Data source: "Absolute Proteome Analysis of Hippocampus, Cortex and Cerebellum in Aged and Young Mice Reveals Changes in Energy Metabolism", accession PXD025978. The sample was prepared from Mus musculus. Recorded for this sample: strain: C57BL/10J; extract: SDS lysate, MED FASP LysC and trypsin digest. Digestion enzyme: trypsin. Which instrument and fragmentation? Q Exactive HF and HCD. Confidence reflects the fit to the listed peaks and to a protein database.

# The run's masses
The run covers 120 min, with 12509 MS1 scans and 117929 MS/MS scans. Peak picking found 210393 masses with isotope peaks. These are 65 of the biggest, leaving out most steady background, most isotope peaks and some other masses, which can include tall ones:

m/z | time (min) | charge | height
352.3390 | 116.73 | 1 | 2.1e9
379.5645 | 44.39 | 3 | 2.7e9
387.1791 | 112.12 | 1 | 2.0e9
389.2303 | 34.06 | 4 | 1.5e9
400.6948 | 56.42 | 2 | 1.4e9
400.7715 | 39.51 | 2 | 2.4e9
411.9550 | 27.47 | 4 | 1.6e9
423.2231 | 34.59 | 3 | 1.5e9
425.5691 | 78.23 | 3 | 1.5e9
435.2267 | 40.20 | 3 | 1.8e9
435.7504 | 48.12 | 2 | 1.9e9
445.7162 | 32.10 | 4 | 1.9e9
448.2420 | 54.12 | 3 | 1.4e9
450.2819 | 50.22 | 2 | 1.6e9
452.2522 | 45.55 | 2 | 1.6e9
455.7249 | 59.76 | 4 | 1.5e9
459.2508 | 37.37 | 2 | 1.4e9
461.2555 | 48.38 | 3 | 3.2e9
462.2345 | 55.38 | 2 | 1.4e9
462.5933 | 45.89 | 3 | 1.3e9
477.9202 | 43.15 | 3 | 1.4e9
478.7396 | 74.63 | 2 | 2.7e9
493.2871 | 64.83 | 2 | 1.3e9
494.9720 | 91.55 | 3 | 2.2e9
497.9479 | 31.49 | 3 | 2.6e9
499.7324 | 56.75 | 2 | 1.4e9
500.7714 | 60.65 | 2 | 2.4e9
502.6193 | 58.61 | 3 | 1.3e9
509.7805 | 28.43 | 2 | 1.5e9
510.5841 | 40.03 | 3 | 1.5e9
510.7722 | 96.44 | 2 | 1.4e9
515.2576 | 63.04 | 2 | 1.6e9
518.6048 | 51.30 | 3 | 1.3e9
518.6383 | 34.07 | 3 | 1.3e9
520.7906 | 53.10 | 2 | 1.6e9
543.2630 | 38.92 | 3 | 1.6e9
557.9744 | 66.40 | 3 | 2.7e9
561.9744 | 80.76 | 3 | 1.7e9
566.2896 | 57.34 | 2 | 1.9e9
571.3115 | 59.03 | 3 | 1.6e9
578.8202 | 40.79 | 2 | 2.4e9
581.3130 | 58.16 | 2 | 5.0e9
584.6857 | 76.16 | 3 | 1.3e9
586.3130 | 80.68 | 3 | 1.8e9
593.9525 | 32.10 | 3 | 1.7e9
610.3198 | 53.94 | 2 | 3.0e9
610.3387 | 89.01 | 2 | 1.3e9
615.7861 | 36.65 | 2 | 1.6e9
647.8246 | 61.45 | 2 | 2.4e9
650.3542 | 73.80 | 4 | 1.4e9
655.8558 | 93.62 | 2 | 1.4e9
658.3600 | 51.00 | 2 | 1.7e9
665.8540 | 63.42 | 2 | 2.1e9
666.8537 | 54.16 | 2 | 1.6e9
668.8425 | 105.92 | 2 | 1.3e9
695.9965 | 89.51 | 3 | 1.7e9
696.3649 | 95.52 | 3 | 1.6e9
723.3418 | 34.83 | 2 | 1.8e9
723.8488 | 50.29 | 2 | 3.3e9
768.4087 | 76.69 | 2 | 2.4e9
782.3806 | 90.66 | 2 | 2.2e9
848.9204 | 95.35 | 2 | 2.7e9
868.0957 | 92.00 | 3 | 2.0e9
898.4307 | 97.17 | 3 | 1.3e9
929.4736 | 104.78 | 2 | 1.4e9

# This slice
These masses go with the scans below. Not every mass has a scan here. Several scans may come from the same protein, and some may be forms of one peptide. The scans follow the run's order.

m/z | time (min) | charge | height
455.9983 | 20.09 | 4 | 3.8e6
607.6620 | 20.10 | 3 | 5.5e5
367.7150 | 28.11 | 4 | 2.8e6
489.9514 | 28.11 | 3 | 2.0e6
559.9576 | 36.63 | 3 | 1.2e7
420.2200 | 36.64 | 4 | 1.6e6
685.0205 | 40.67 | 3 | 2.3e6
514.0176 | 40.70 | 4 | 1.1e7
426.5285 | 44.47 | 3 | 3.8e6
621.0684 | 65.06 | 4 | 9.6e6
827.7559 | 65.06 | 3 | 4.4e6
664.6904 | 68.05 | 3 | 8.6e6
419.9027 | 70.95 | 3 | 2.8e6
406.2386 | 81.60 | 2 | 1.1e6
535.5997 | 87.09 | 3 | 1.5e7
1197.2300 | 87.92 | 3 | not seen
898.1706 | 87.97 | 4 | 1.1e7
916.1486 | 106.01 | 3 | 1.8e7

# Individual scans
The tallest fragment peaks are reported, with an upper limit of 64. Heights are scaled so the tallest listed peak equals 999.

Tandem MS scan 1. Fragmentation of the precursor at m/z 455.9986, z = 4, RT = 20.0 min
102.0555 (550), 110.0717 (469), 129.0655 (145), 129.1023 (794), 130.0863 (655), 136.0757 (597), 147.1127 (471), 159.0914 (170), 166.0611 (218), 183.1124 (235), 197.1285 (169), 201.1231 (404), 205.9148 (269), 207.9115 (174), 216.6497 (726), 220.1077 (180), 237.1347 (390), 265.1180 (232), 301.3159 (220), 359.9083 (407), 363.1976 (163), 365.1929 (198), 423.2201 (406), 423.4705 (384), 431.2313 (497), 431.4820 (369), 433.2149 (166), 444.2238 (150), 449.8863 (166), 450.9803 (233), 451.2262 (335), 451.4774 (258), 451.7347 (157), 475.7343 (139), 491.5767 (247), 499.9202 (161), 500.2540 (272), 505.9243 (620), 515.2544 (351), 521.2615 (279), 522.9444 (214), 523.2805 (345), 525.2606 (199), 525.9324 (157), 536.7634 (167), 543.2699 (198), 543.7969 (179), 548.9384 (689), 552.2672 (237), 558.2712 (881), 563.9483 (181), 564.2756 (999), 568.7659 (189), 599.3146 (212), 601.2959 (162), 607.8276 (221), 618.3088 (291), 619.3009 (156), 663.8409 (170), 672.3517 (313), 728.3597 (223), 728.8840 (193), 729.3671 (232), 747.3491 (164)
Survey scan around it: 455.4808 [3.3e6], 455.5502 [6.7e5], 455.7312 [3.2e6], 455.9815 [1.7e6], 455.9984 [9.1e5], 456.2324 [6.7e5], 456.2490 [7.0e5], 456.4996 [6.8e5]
Candidate sequences:
1. VHQLEQEQARRDALK 99%
Peaks accounted for:
  102.0555 immonium E
  110.0717 immonium H
  129.1023 y1-H2O
  130.0863 y1-NH3
  147.1127 y1
  237.1347 b2
  365.1929 b3
  431.2313 y14 4+
  431.4820 y14 4+ isotope
  451.7347 parent-NH3 4+
  521.2615 b13 3+
  543.7969 y9 2+
  599.3146 y10-NH3 2+
  601.2959 b10-H2O 2+
  607.8276 y10 2+
  663.8409 y11-NH3 2+
  672.3517 y11 2+
  728.8840 y12 2+

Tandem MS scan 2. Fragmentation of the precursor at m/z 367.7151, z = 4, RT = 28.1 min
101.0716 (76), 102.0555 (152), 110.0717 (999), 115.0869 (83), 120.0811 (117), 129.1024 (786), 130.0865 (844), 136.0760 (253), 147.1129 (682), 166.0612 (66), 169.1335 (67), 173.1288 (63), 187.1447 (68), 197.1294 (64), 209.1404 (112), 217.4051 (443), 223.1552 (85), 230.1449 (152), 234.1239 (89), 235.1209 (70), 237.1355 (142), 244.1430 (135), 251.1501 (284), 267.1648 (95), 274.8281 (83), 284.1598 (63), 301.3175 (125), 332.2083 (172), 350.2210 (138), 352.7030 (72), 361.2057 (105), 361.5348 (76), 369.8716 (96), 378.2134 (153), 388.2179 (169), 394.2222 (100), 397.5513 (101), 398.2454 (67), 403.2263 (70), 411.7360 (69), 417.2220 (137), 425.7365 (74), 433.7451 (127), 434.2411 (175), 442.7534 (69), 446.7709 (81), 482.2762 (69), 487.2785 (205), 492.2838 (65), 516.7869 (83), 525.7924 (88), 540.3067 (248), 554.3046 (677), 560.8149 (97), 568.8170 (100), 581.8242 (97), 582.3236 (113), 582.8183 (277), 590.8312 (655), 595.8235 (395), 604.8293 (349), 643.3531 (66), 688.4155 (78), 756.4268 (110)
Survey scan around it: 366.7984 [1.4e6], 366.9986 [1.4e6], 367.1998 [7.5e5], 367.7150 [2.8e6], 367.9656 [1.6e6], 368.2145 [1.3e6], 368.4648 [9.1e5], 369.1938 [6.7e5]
Candidate sequences:
1. HRSLARELSGTIK 99%
Peaks accounted for:
  102.0555 immonium E
  110.0717 immonium H
  129.1024 y1-H2O
  130.0865 y1-NH3
  147.1129 y1
  284.1598 b7 3+
  352.7030 b6-NH3 2+
  369.8716 b10 3+
  417.2220 b7-NH3 2+
  425.7365 b7 2+
  482.2762 b8 2+
  516.7869 b9-H2O 2+
  525.7924 b9 2+
  554.3046 b10 2+
  595.8235 b11-H2O 2+
  604.8293 b11 2+

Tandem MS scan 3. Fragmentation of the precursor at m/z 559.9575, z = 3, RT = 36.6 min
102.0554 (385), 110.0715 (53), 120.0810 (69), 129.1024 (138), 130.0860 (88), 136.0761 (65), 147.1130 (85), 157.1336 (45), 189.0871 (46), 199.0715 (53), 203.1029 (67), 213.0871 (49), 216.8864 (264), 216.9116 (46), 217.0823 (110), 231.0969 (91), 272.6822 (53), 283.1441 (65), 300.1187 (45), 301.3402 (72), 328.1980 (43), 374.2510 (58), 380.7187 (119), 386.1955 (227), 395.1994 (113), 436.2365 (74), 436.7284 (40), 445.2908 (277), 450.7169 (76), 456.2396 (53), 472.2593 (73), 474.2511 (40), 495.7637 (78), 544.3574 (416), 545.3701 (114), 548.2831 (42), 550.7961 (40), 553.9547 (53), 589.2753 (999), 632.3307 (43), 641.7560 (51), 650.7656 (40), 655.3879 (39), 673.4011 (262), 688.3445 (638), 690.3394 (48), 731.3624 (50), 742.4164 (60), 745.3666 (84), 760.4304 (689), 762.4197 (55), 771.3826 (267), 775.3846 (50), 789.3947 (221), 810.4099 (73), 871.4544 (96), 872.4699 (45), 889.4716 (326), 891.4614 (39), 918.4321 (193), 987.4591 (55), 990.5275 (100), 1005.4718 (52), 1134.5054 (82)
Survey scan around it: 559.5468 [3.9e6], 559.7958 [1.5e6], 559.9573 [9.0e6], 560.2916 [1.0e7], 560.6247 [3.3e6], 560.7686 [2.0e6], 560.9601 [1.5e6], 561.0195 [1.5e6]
Candidate sequences:
1. RLCTDVTESEVARAK 99%
Peaks accounted for:
  102.0554 immonium E
  129.1024 y1-H2O
  130.0860 y1-NH3
  147.1130 y1
  189.0871 internal TD-CO
  199.0715 internal TD-H2O
  203.1029 internal TE-CO
  213.0871 internal TE-H2O
  217.0823 internal TD
  231.0969 internal TE
  272.6822 y5 2+
  328.1980 y6-H2O 2+
  374.2510 y3
  380.7187 y7 2+
  386.1955 b7-H2O 2+
  395.1994 b7 2+
  436.2365 y8-H2O 2+
  436.7284 y8-NH3 2+
  445.2908 y4
  450.7169 b8-H2O 2+
  456.2396 b4-H2O
  474.2511 b4
  495.7637 y9 2+
  544.3574 y5
  553.9547 parent-H2O 3+
  589.2753 b5
  655.3879 y6-H2O
  673.4011 y6
  688.3445 b6
  742.4164 y7-H2O
  760.4304 y7
  771.3826 b7-H2O
  789.3947 b7
  871.4544 y8-H2O
  889.4716 y8
  918.4321 b8
  987.4591 b9-H2O
  990.5275 y9
  1005.4718 b9
  1134.5054 b10

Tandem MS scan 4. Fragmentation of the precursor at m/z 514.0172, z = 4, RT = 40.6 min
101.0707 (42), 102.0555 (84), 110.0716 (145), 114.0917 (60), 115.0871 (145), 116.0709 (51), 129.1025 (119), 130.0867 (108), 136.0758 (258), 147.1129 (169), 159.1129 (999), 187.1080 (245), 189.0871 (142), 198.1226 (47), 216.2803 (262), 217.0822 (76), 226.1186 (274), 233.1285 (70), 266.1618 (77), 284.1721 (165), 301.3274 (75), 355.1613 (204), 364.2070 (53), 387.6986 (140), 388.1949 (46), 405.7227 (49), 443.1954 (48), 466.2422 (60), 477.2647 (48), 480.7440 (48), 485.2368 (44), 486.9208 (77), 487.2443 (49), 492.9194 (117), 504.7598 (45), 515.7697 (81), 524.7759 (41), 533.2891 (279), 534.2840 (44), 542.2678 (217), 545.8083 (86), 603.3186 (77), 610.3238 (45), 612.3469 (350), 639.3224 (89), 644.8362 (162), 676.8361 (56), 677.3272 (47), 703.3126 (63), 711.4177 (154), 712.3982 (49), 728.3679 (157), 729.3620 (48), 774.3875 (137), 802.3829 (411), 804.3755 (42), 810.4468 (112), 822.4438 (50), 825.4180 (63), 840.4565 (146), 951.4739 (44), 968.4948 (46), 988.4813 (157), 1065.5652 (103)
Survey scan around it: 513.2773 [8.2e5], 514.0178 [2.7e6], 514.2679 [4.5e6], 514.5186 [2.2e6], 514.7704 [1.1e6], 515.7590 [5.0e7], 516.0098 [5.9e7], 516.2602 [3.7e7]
Candidate sequences:
1. SVVNRGDPYPQEVGATVHK 99%
Peaks accounted for:
  101.0707 immonium Q
  102.0555 immonium E
  110.0716 immonium H
  129.1025 y1-H2O
  130.0867 y1-NH3
  136.0758 immonium Y
  147.1129 y1
  159.1129 a2
  187.1080 b2
  198.1226 internal PQ-CO
  226.1186 internal PQ
  266.1618 y2-H2O
  284.1721 y2
  355.1613 internal PQE
  524.7759 y10-NH3 2+
  533.2891 y10 2+
  612.3469 y6
  711.4177 y7
  728.3679 b7
  822.4438 y8-H2O
  825.4180 b8
  840.4565 y8
  988.4813 b9
  1065.5652 y10

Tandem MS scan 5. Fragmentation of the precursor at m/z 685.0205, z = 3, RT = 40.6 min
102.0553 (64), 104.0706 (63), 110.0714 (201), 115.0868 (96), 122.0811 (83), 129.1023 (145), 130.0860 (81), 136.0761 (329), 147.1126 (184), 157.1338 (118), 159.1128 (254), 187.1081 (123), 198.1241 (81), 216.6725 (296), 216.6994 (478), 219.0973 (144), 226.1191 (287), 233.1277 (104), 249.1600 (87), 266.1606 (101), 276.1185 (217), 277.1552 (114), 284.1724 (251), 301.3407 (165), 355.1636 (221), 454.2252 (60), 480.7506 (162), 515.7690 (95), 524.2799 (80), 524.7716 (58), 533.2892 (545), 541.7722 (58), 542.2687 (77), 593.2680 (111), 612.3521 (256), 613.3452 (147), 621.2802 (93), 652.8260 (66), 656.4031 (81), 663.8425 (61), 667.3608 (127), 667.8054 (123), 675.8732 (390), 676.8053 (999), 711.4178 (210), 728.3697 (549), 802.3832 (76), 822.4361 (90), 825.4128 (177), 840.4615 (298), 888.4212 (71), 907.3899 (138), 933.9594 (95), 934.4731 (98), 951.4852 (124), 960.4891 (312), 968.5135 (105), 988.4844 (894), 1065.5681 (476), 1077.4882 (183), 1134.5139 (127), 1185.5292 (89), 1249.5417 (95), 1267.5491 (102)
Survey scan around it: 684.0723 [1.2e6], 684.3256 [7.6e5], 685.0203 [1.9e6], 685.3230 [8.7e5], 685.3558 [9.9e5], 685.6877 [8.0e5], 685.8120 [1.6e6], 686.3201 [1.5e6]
Same neutral mass as scan 4, in a different charge state and at about the same time. Recurring here: that scan's b9, y1, y2, y6, y7, y8, y10 and y10 2+.
Candidate sequences:
1. SVVNRGDPYPQEVGATVHK 99%
Peaks accounted for:
  102.0553 immonium E
  110.0714 immonium H
  129.1023 y1-H2O
  130.0860 y1-NH3
  136.0761 immonium Y
  147.1126 y1
  159.1128 a2
  187.1081 b2
  198.1241 internal PQ-CO
  226.1191 internal PQ
  266.1606 y2-H2O
  284.1724 y2
  355.1636 internal PQE
  524.2799 y10-H2O 2+
  524.7716 y10-NH3 2+
  533.2892 y10 2+
  612.3521 y6
  613.3452 b6
  711.4178 y7
  728.3697 b7
  822.4361 y8-H2O
  825.4128 b8
  840.4615 y8
  951.4852 y9-NH3
  960.4891 a9
  968.5135 y9
  988.4844 b9
  1065.5681 y10

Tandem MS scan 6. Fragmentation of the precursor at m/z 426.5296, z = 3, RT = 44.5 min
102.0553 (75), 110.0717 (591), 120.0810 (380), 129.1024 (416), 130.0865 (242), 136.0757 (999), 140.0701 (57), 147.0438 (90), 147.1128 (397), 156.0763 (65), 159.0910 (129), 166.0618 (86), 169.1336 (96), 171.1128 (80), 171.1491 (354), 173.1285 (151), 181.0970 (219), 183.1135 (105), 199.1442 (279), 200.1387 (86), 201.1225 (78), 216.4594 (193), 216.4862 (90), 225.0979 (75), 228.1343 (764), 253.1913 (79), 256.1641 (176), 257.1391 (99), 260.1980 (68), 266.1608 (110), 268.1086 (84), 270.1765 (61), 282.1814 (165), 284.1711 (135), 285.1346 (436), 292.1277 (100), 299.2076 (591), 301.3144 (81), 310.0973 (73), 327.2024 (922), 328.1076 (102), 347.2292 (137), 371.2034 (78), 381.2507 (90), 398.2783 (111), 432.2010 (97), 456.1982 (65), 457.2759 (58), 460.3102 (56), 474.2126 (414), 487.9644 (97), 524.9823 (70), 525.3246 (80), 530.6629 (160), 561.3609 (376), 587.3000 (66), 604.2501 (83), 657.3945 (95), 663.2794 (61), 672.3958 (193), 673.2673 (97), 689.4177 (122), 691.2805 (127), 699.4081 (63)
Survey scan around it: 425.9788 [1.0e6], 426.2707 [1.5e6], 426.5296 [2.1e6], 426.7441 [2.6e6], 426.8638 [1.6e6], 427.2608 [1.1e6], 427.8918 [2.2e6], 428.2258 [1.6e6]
Candidate sequences:
1. FHFGDSLCSHK 99%
Peaks accounted for:
  110.0717 immonium H
  120.0810 immonium F
  129.1024 y1-H2O
  130.0865 y1-NH3
  147.1128 y1
  257.1391 a2
  266.1608 y2-H2O
  284.1711 y2
  285.1346 b2
  310.0973 internal CSH-H2O
  328.1076 internal CSH
  371.2034 y3
  432.2010 b3
  456.1982 y4-H2O
  474.2126 y4
  587.3000 y5
  604.2501 b5
  673.2673 b6-H2O
  691.2805 b6

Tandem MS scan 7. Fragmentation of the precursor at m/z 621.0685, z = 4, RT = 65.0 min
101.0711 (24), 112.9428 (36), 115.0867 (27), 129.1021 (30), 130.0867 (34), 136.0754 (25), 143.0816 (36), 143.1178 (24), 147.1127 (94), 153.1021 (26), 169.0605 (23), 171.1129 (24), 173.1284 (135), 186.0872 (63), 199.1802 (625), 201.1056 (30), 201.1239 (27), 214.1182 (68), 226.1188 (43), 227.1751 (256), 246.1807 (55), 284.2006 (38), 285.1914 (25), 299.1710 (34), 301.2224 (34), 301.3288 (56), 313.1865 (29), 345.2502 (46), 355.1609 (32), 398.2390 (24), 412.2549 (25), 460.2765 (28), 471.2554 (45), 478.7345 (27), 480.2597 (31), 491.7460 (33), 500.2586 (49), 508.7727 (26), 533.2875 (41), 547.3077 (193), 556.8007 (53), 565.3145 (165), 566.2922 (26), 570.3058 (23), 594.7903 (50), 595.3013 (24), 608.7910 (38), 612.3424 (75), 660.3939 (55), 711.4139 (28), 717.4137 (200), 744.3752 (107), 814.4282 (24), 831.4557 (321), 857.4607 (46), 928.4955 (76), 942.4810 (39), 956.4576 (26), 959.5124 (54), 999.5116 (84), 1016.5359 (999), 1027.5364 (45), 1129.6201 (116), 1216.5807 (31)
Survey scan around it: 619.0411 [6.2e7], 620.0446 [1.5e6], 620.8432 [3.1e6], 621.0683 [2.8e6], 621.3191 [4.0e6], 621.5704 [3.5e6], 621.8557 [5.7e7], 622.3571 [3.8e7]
Against scan 4, the neutral mass is about 428.21 Da heavier. Recurring here: that scan's y1, y6, y7 and y10 2+.
Candidate sequences:
1. SLPMSVVNRGDPYPQEVGATVHK 60%
Peaks accounted for:
  101.0711 immonium Q
  129.1021 y1-H2O
  130.0867 y1-NH3
  136.0754 immonium Y
  147.1127 y1
  173.1284 a2
  201.1239 b2
  533.2875 y10 2+
  612.3424 y6
  711.4139 y7
Apparently also in the isolation window: AAAVALPEEELK (2+), giving b2 143.0816, b3 214.1182, b4 313.1865, y6 744.3752, y7 857.4607, y8 928.4955

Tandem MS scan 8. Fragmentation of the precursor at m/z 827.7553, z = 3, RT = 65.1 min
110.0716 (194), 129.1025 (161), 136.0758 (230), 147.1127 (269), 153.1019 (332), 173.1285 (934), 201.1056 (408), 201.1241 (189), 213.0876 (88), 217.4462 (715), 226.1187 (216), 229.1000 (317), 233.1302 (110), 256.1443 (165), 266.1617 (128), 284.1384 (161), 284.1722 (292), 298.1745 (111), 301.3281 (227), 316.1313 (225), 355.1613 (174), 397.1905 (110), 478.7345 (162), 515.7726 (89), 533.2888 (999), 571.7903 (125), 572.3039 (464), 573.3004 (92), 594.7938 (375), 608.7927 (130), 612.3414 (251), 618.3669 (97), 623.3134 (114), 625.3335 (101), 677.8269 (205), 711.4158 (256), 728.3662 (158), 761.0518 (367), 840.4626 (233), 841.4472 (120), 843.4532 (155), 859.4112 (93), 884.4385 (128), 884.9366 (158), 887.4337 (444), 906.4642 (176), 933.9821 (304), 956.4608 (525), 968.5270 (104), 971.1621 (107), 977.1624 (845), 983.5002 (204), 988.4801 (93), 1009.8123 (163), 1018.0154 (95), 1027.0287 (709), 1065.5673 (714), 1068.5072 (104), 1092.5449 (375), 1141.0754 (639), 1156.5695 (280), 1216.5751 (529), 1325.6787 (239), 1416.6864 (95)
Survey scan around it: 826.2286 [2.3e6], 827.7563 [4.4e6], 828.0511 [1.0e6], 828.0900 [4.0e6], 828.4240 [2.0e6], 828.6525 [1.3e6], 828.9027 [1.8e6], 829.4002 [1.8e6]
Compared with scan 4, the neutral mass is about 428.20 Da heavier. Shared peaks include scan 4's y1, y2, y6, y7, y8, y10 and y10 2+. Shifted by that mass: scan 4's b7 to 1156.5695 (b11 here), b9 to 1416.6864 (b13 here).
Candidate sequences:
1. SLPMSVVNRGDPYPQEVGATVHK 99%
Peaks accounted for:
  110.0716 immonium H
  129.1025 y1-H2O
  136.0758 immonium Y
  147.1127 y1
  173.1285 a2
  201.1056 internal PM-CO
  201.1241 b2
  213.0876 internal DP
  226.1187 internal PQ
  229.1000 internal PM
  266.1617 y2-H2O
  284.1722 y2
  298.1745 b3
  316.1313 internal PMS
  355.1613 internal PQE
  533.2888 y10 2+
  612.3414 y6
  711.4158 y7
  761.0518 y21 3+
  840.4626 y8
  884.4385 y16 2+
  884.9366 y16 2+ isotope
  933.9821 y17 2+
  968.5270 y9
  983.5002 y18 2+
  1018.0154 y19-H2O 2+
  1027.0287 y19 2+
  1065.5673 y10
  1092.5449 y20 2+
  1141.0754 y21 2+
  1156.5695 b11
  1325.6787 y12
  1416.6864 b13

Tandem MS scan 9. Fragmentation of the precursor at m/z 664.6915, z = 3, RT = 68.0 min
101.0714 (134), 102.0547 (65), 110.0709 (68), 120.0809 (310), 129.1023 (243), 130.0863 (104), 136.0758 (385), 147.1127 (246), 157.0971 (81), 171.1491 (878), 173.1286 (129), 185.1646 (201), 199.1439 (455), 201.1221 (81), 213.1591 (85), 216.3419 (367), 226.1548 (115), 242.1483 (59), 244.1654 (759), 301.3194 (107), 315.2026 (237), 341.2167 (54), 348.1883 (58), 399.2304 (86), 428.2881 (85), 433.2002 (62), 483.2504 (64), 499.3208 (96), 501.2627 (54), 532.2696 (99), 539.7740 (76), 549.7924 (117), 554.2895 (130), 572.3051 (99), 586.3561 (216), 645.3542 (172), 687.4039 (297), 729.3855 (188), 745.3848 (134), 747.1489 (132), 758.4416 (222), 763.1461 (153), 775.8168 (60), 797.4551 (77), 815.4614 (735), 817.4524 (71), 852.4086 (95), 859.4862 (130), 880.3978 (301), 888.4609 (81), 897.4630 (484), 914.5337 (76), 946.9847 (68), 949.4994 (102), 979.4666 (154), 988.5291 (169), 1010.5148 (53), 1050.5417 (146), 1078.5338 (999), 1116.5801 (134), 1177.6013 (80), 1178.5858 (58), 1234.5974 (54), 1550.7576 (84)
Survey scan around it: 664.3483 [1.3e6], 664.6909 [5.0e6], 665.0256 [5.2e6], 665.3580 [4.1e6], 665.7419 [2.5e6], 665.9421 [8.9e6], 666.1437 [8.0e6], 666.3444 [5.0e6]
Candidate sequences:
1. VVYLRCTGGEVGATSALAPK 99%
Peaks accounted for:
  102.0547 immonium E
  129.1023 y1-H2O
  130.0863 y1-NH3
  136.0758 immonium Y
  147.1127 y1
  157.0971 internal VG
  171.1491 a2
  199.1439 b2
  226.1548 y2-H2O
  244.1654 y2
  315.2026 y3
  399.2304 y9-H2O 2+
  428.2881 y4
  499.3208 y5
  539.7740 b10 2+
  586.3561 y6
  687.4039 y7
  758.4416 y8
  797.4551 y9-H2O
  815.4614 y9
  888.4609 y18-H2O 2+
  897.4630 y18 2+
  914.5337 y10
  949.4994 b9
  1050.5417 a10
  1078.5338 b10
  1177.6013 b11
Apparently also in the isolation window: VLQETILVEER (2+), giving b2 213.1591, b3 341.2167, y4 532.2696, y5 645.3542, y7 859.4862, y8 988.5291

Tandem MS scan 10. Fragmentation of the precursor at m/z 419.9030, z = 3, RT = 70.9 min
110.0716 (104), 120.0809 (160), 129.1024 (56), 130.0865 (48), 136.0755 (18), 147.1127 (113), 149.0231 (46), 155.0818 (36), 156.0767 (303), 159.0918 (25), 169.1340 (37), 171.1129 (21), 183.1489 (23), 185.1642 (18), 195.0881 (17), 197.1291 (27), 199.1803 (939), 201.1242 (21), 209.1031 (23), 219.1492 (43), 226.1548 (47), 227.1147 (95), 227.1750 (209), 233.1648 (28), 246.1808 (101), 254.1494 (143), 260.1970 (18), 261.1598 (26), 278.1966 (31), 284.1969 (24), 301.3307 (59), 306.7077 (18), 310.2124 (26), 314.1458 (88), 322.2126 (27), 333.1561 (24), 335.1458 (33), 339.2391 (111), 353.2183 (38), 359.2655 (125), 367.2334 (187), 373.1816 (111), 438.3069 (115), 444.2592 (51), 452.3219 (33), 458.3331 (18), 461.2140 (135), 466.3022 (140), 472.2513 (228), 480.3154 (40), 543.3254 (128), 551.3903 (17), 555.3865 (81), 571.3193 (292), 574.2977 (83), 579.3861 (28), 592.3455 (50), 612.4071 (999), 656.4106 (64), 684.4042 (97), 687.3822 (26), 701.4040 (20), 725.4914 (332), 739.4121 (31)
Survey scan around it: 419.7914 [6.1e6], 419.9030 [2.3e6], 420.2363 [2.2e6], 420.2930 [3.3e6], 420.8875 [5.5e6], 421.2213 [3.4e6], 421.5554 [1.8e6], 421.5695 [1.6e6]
Candidate sequences:
1. RSEVVILFSAH 99%
Peaks accounted for:
  110.0716 immonium H
  120.0809 immonium F
  156.0767 y1
  209.1031 y2-H2O
  227.1147 y2
  314.1458 y3
  373.1816 b3
  444.2592 a4
  461.2140 y4
  472.2513 b4
  543.3254 a5
  571.3193 b5
  574.2977 y5
  656.4106 a6
  684.4042 b6
  687.3822 y6

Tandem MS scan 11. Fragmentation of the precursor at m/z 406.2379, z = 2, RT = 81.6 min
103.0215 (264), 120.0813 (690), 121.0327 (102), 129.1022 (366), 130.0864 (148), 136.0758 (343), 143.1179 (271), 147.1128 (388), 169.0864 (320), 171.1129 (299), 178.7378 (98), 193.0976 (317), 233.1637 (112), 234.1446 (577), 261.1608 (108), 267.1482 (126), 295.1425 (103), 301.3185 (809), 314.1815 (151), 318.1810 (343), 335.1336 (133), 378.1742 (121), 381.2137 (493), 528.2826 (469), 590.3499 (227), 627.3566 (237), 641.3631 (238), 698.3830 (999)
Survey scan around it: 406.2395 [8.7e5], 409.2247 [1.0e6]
Candidate sequences:
1. LGLFFSK 99%
Peaks accounted for:
  120.0813 immonium F
  129.1022 y1-H2O
  130.0864 y1-NH3
  143.1179 a2
  147.1128 y1
  171.1129 b2
  233.1637 internal LF-CO
  234.1446 y2
  261.1608 internal LF
  267.1482 internal FF-CO
  295.1425 internal FF
  318.1810 internal GLF
  381.2137 y3
  528.2826 y4
  641.3631 y5
  698.3830 y6

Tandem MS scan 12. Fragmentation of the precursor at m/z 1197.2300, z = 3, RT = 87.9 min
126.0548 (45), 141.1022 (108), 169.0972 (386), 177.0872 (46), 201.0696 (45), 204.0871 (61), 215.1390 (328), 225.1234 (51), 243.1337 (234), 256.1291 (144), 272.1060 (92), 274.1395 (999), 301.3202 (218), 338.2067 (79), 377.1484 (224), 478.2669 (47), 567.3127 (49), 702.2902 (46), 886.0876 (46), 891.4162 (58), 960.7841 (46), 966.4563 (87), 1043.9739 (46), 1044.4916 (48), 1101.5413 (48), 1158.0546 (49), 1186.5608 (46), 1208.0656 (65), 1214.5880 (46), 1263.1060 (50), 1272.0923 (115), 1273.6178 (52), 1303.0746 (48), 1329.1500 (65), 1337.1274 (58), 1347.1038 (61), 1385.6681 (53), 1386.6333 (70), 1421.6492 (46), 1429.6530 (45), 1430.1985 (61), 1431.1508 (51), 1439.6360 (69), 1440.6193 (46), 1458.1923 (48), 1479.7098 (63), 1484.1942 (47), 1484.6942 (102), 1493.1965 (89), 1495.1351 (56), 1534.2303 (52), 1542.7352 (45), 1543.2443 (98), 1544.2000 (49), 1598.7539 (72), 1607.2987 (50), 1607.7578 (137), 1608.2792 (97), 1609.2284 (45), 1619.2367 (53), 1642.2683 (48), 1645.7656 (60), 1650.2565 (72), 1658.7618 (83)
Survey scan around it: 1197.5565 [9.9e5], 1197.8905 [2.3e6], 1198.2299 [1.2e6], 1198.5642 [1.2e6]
Candidate sequences:
1. EILGTAQSVGCNVDGRHPHDIIDDINSGAVECPAS 90%
Peaks accounted for:
  141.1022 internal PA-CO
  169.0972 internal PA
  177.0872 y2
  201.0696 internal CP
  215.1390 a2
  225.1234 b2-H2O
  243.1337 b2
  256.1291 y3-H2O
  272.1060 internal CPA
  274.1395 y3
  338.2067 b3-H2O
  377.1484 y4
  567.3127 b6-H2O
  1043.9739 b20 2+
  1214.5880 b23 2+
  1263.1060 b24-H2O 2+
  1272.0923 b24 2+
  1385.6681 b26 2+
  1386.6333 y27-H2O 2+
  1484.1942 b29-H2O 2+
  1484.6942 b29-NH3 2+
  1493.1965 b29 2+
  1534.2303 b30-NH3 2+
  1542.7352 b30 2+
  1543.2443 b30 2+ isotope
  1598.7539 b31-NH3 2+
  1609.2284 y32-NH3 2+
  1650.2565 b32-NH3 2+
  1658.7618 b32 2+

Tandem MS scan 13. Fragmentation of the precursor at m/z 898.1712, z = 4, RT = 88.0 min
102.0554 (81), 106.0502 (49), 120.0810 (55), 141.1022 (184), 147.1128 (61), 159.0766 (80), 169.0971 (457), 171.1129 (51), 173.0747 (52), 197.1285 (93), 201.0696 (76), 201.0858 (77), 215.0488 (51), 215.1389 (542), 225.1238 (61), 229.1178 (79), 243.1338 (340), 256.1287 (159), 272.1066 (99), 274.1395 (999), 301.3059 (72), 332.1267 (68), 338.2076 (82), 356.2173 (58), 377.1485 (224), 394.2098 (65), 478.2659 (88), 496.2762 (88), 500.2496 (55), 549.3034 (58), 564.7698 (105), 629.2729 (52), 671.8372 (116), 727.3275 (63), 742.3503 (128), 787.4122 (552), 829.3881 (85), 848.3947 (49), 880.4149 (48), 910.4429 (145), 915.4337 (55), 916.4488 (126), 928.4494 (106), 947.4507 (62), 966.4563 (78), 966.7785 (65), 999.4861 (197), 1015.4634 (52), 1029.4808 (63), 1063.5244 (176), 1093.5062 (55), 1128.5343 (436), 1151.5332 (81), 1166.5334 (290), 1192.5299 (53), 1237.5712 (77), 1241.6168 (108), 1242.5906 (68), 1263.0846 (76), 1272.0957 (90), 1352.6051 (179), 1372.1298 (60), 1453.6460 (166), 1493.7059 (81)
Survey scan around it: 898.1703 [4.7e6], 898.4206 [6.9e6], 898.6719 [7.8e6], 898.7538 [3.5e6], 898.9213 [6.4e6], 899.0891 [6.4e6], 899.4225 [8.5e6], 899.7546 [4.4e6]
Same neutral mass as scan 12, in a different charge state and at about the same time. The peaks in common include that scan's b2, b24 2+, y3 and y4.
Candidate sequences:
1. EILGTAQSVGCNVDGRHPHDIIDDINSGAVECPAS 60%
Peaks accounted for:
  102.0554 a1
  106.0502 y1
  159.0766 y2-H2O
  215.1389 a2
  225.1238 b2-H2O
  243.1338 b2
  256.1287 y3-H2O
  272.1066 internal CPA
  274.1395 y3
  332.1267 internal VEC
  338.2076 b3-H2O
  356.2173 b3
  377.1485 y4
  496.2762 b5-H2O
  848.3947 b24 3+
  1093.5062 y21-NH3 2+
  1263.0846 b24-H2O 2+
  1272.0957 b24 2+

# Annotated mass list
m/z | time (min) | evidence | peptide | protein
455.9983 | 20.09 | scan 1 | VHQLEQEQARRDALK | Bsdc1
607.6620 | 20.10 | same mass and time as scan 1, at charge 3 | VHQLEQEQARRDALK | Bsdc1
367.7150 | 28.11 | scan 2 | HRSLARELSGTIK | Rpl12
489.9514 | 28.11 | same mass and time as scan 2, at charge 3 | HRSLARELSGTIK | Rpl12
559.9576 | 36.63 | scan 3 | RLCTDVTESEVARAK | Pmpcb
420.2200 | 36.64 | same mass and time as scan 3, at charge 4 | RLCTDVTESEVARAK | Pmpcb
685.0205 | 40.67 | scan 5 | SVVNRGDPYPQEVGATVHK | Fech
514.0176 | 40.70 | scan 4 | SVVNRGDPYPQEVGATVHK | Fech
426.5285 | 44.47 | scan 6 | FHFGDSLCSHK | Pmpcb
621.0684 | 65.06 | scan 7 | SLPMSVVNRGDPYPQEVGATVHK (uncertain) | Fech, if the peptide is right
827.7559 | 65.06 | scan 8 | SLPMSVVNRGDPYPQEVGATVHK | Fech
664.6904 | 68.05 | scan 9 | VVYLRCTGGEVGATSALAPK | Rpl12
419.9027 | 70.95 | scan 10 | RSEVVILFSAH | Fech
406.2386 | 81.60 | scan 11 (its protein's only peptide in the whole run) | LGLFFSK | Trpc5 (rests on one peptide)
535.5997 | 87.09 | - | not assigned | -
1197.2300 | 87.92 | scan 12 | EILGTAQSVGCNVDGRHPHDIIDDINSGAVECPAS | Rpl12
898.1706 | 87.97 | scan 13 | EILGTAQSVGCNVDGRHPHDIIDDINSGAVECPAS (uncertain) | Rpl12, if the peptide is right
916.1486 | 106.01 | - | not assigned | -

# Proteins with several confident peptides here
- Scans 2, 9 and 12: 3 peptides of Large ribosomal subunit protein uL11 (Rpl12, P35979). These scans cover residues 12-31 and 118-165 of its 165 residues. Scan 13 may belong here too.
- Scans 3 and 6: 2 peptides of Mitochondrial-processing peptidase subunit beta (Pmpcb, Q9CXT8). These scans cover residues 258-268 and 387-401 of its 489 residues.
- Scans 4, 5, 8 and 10: 3 peptides of Ferrochelatase, mitochondrial (Fech, P22315). These scans cover residues 252-285 of its 422 residues. Scan 7 may belong here too.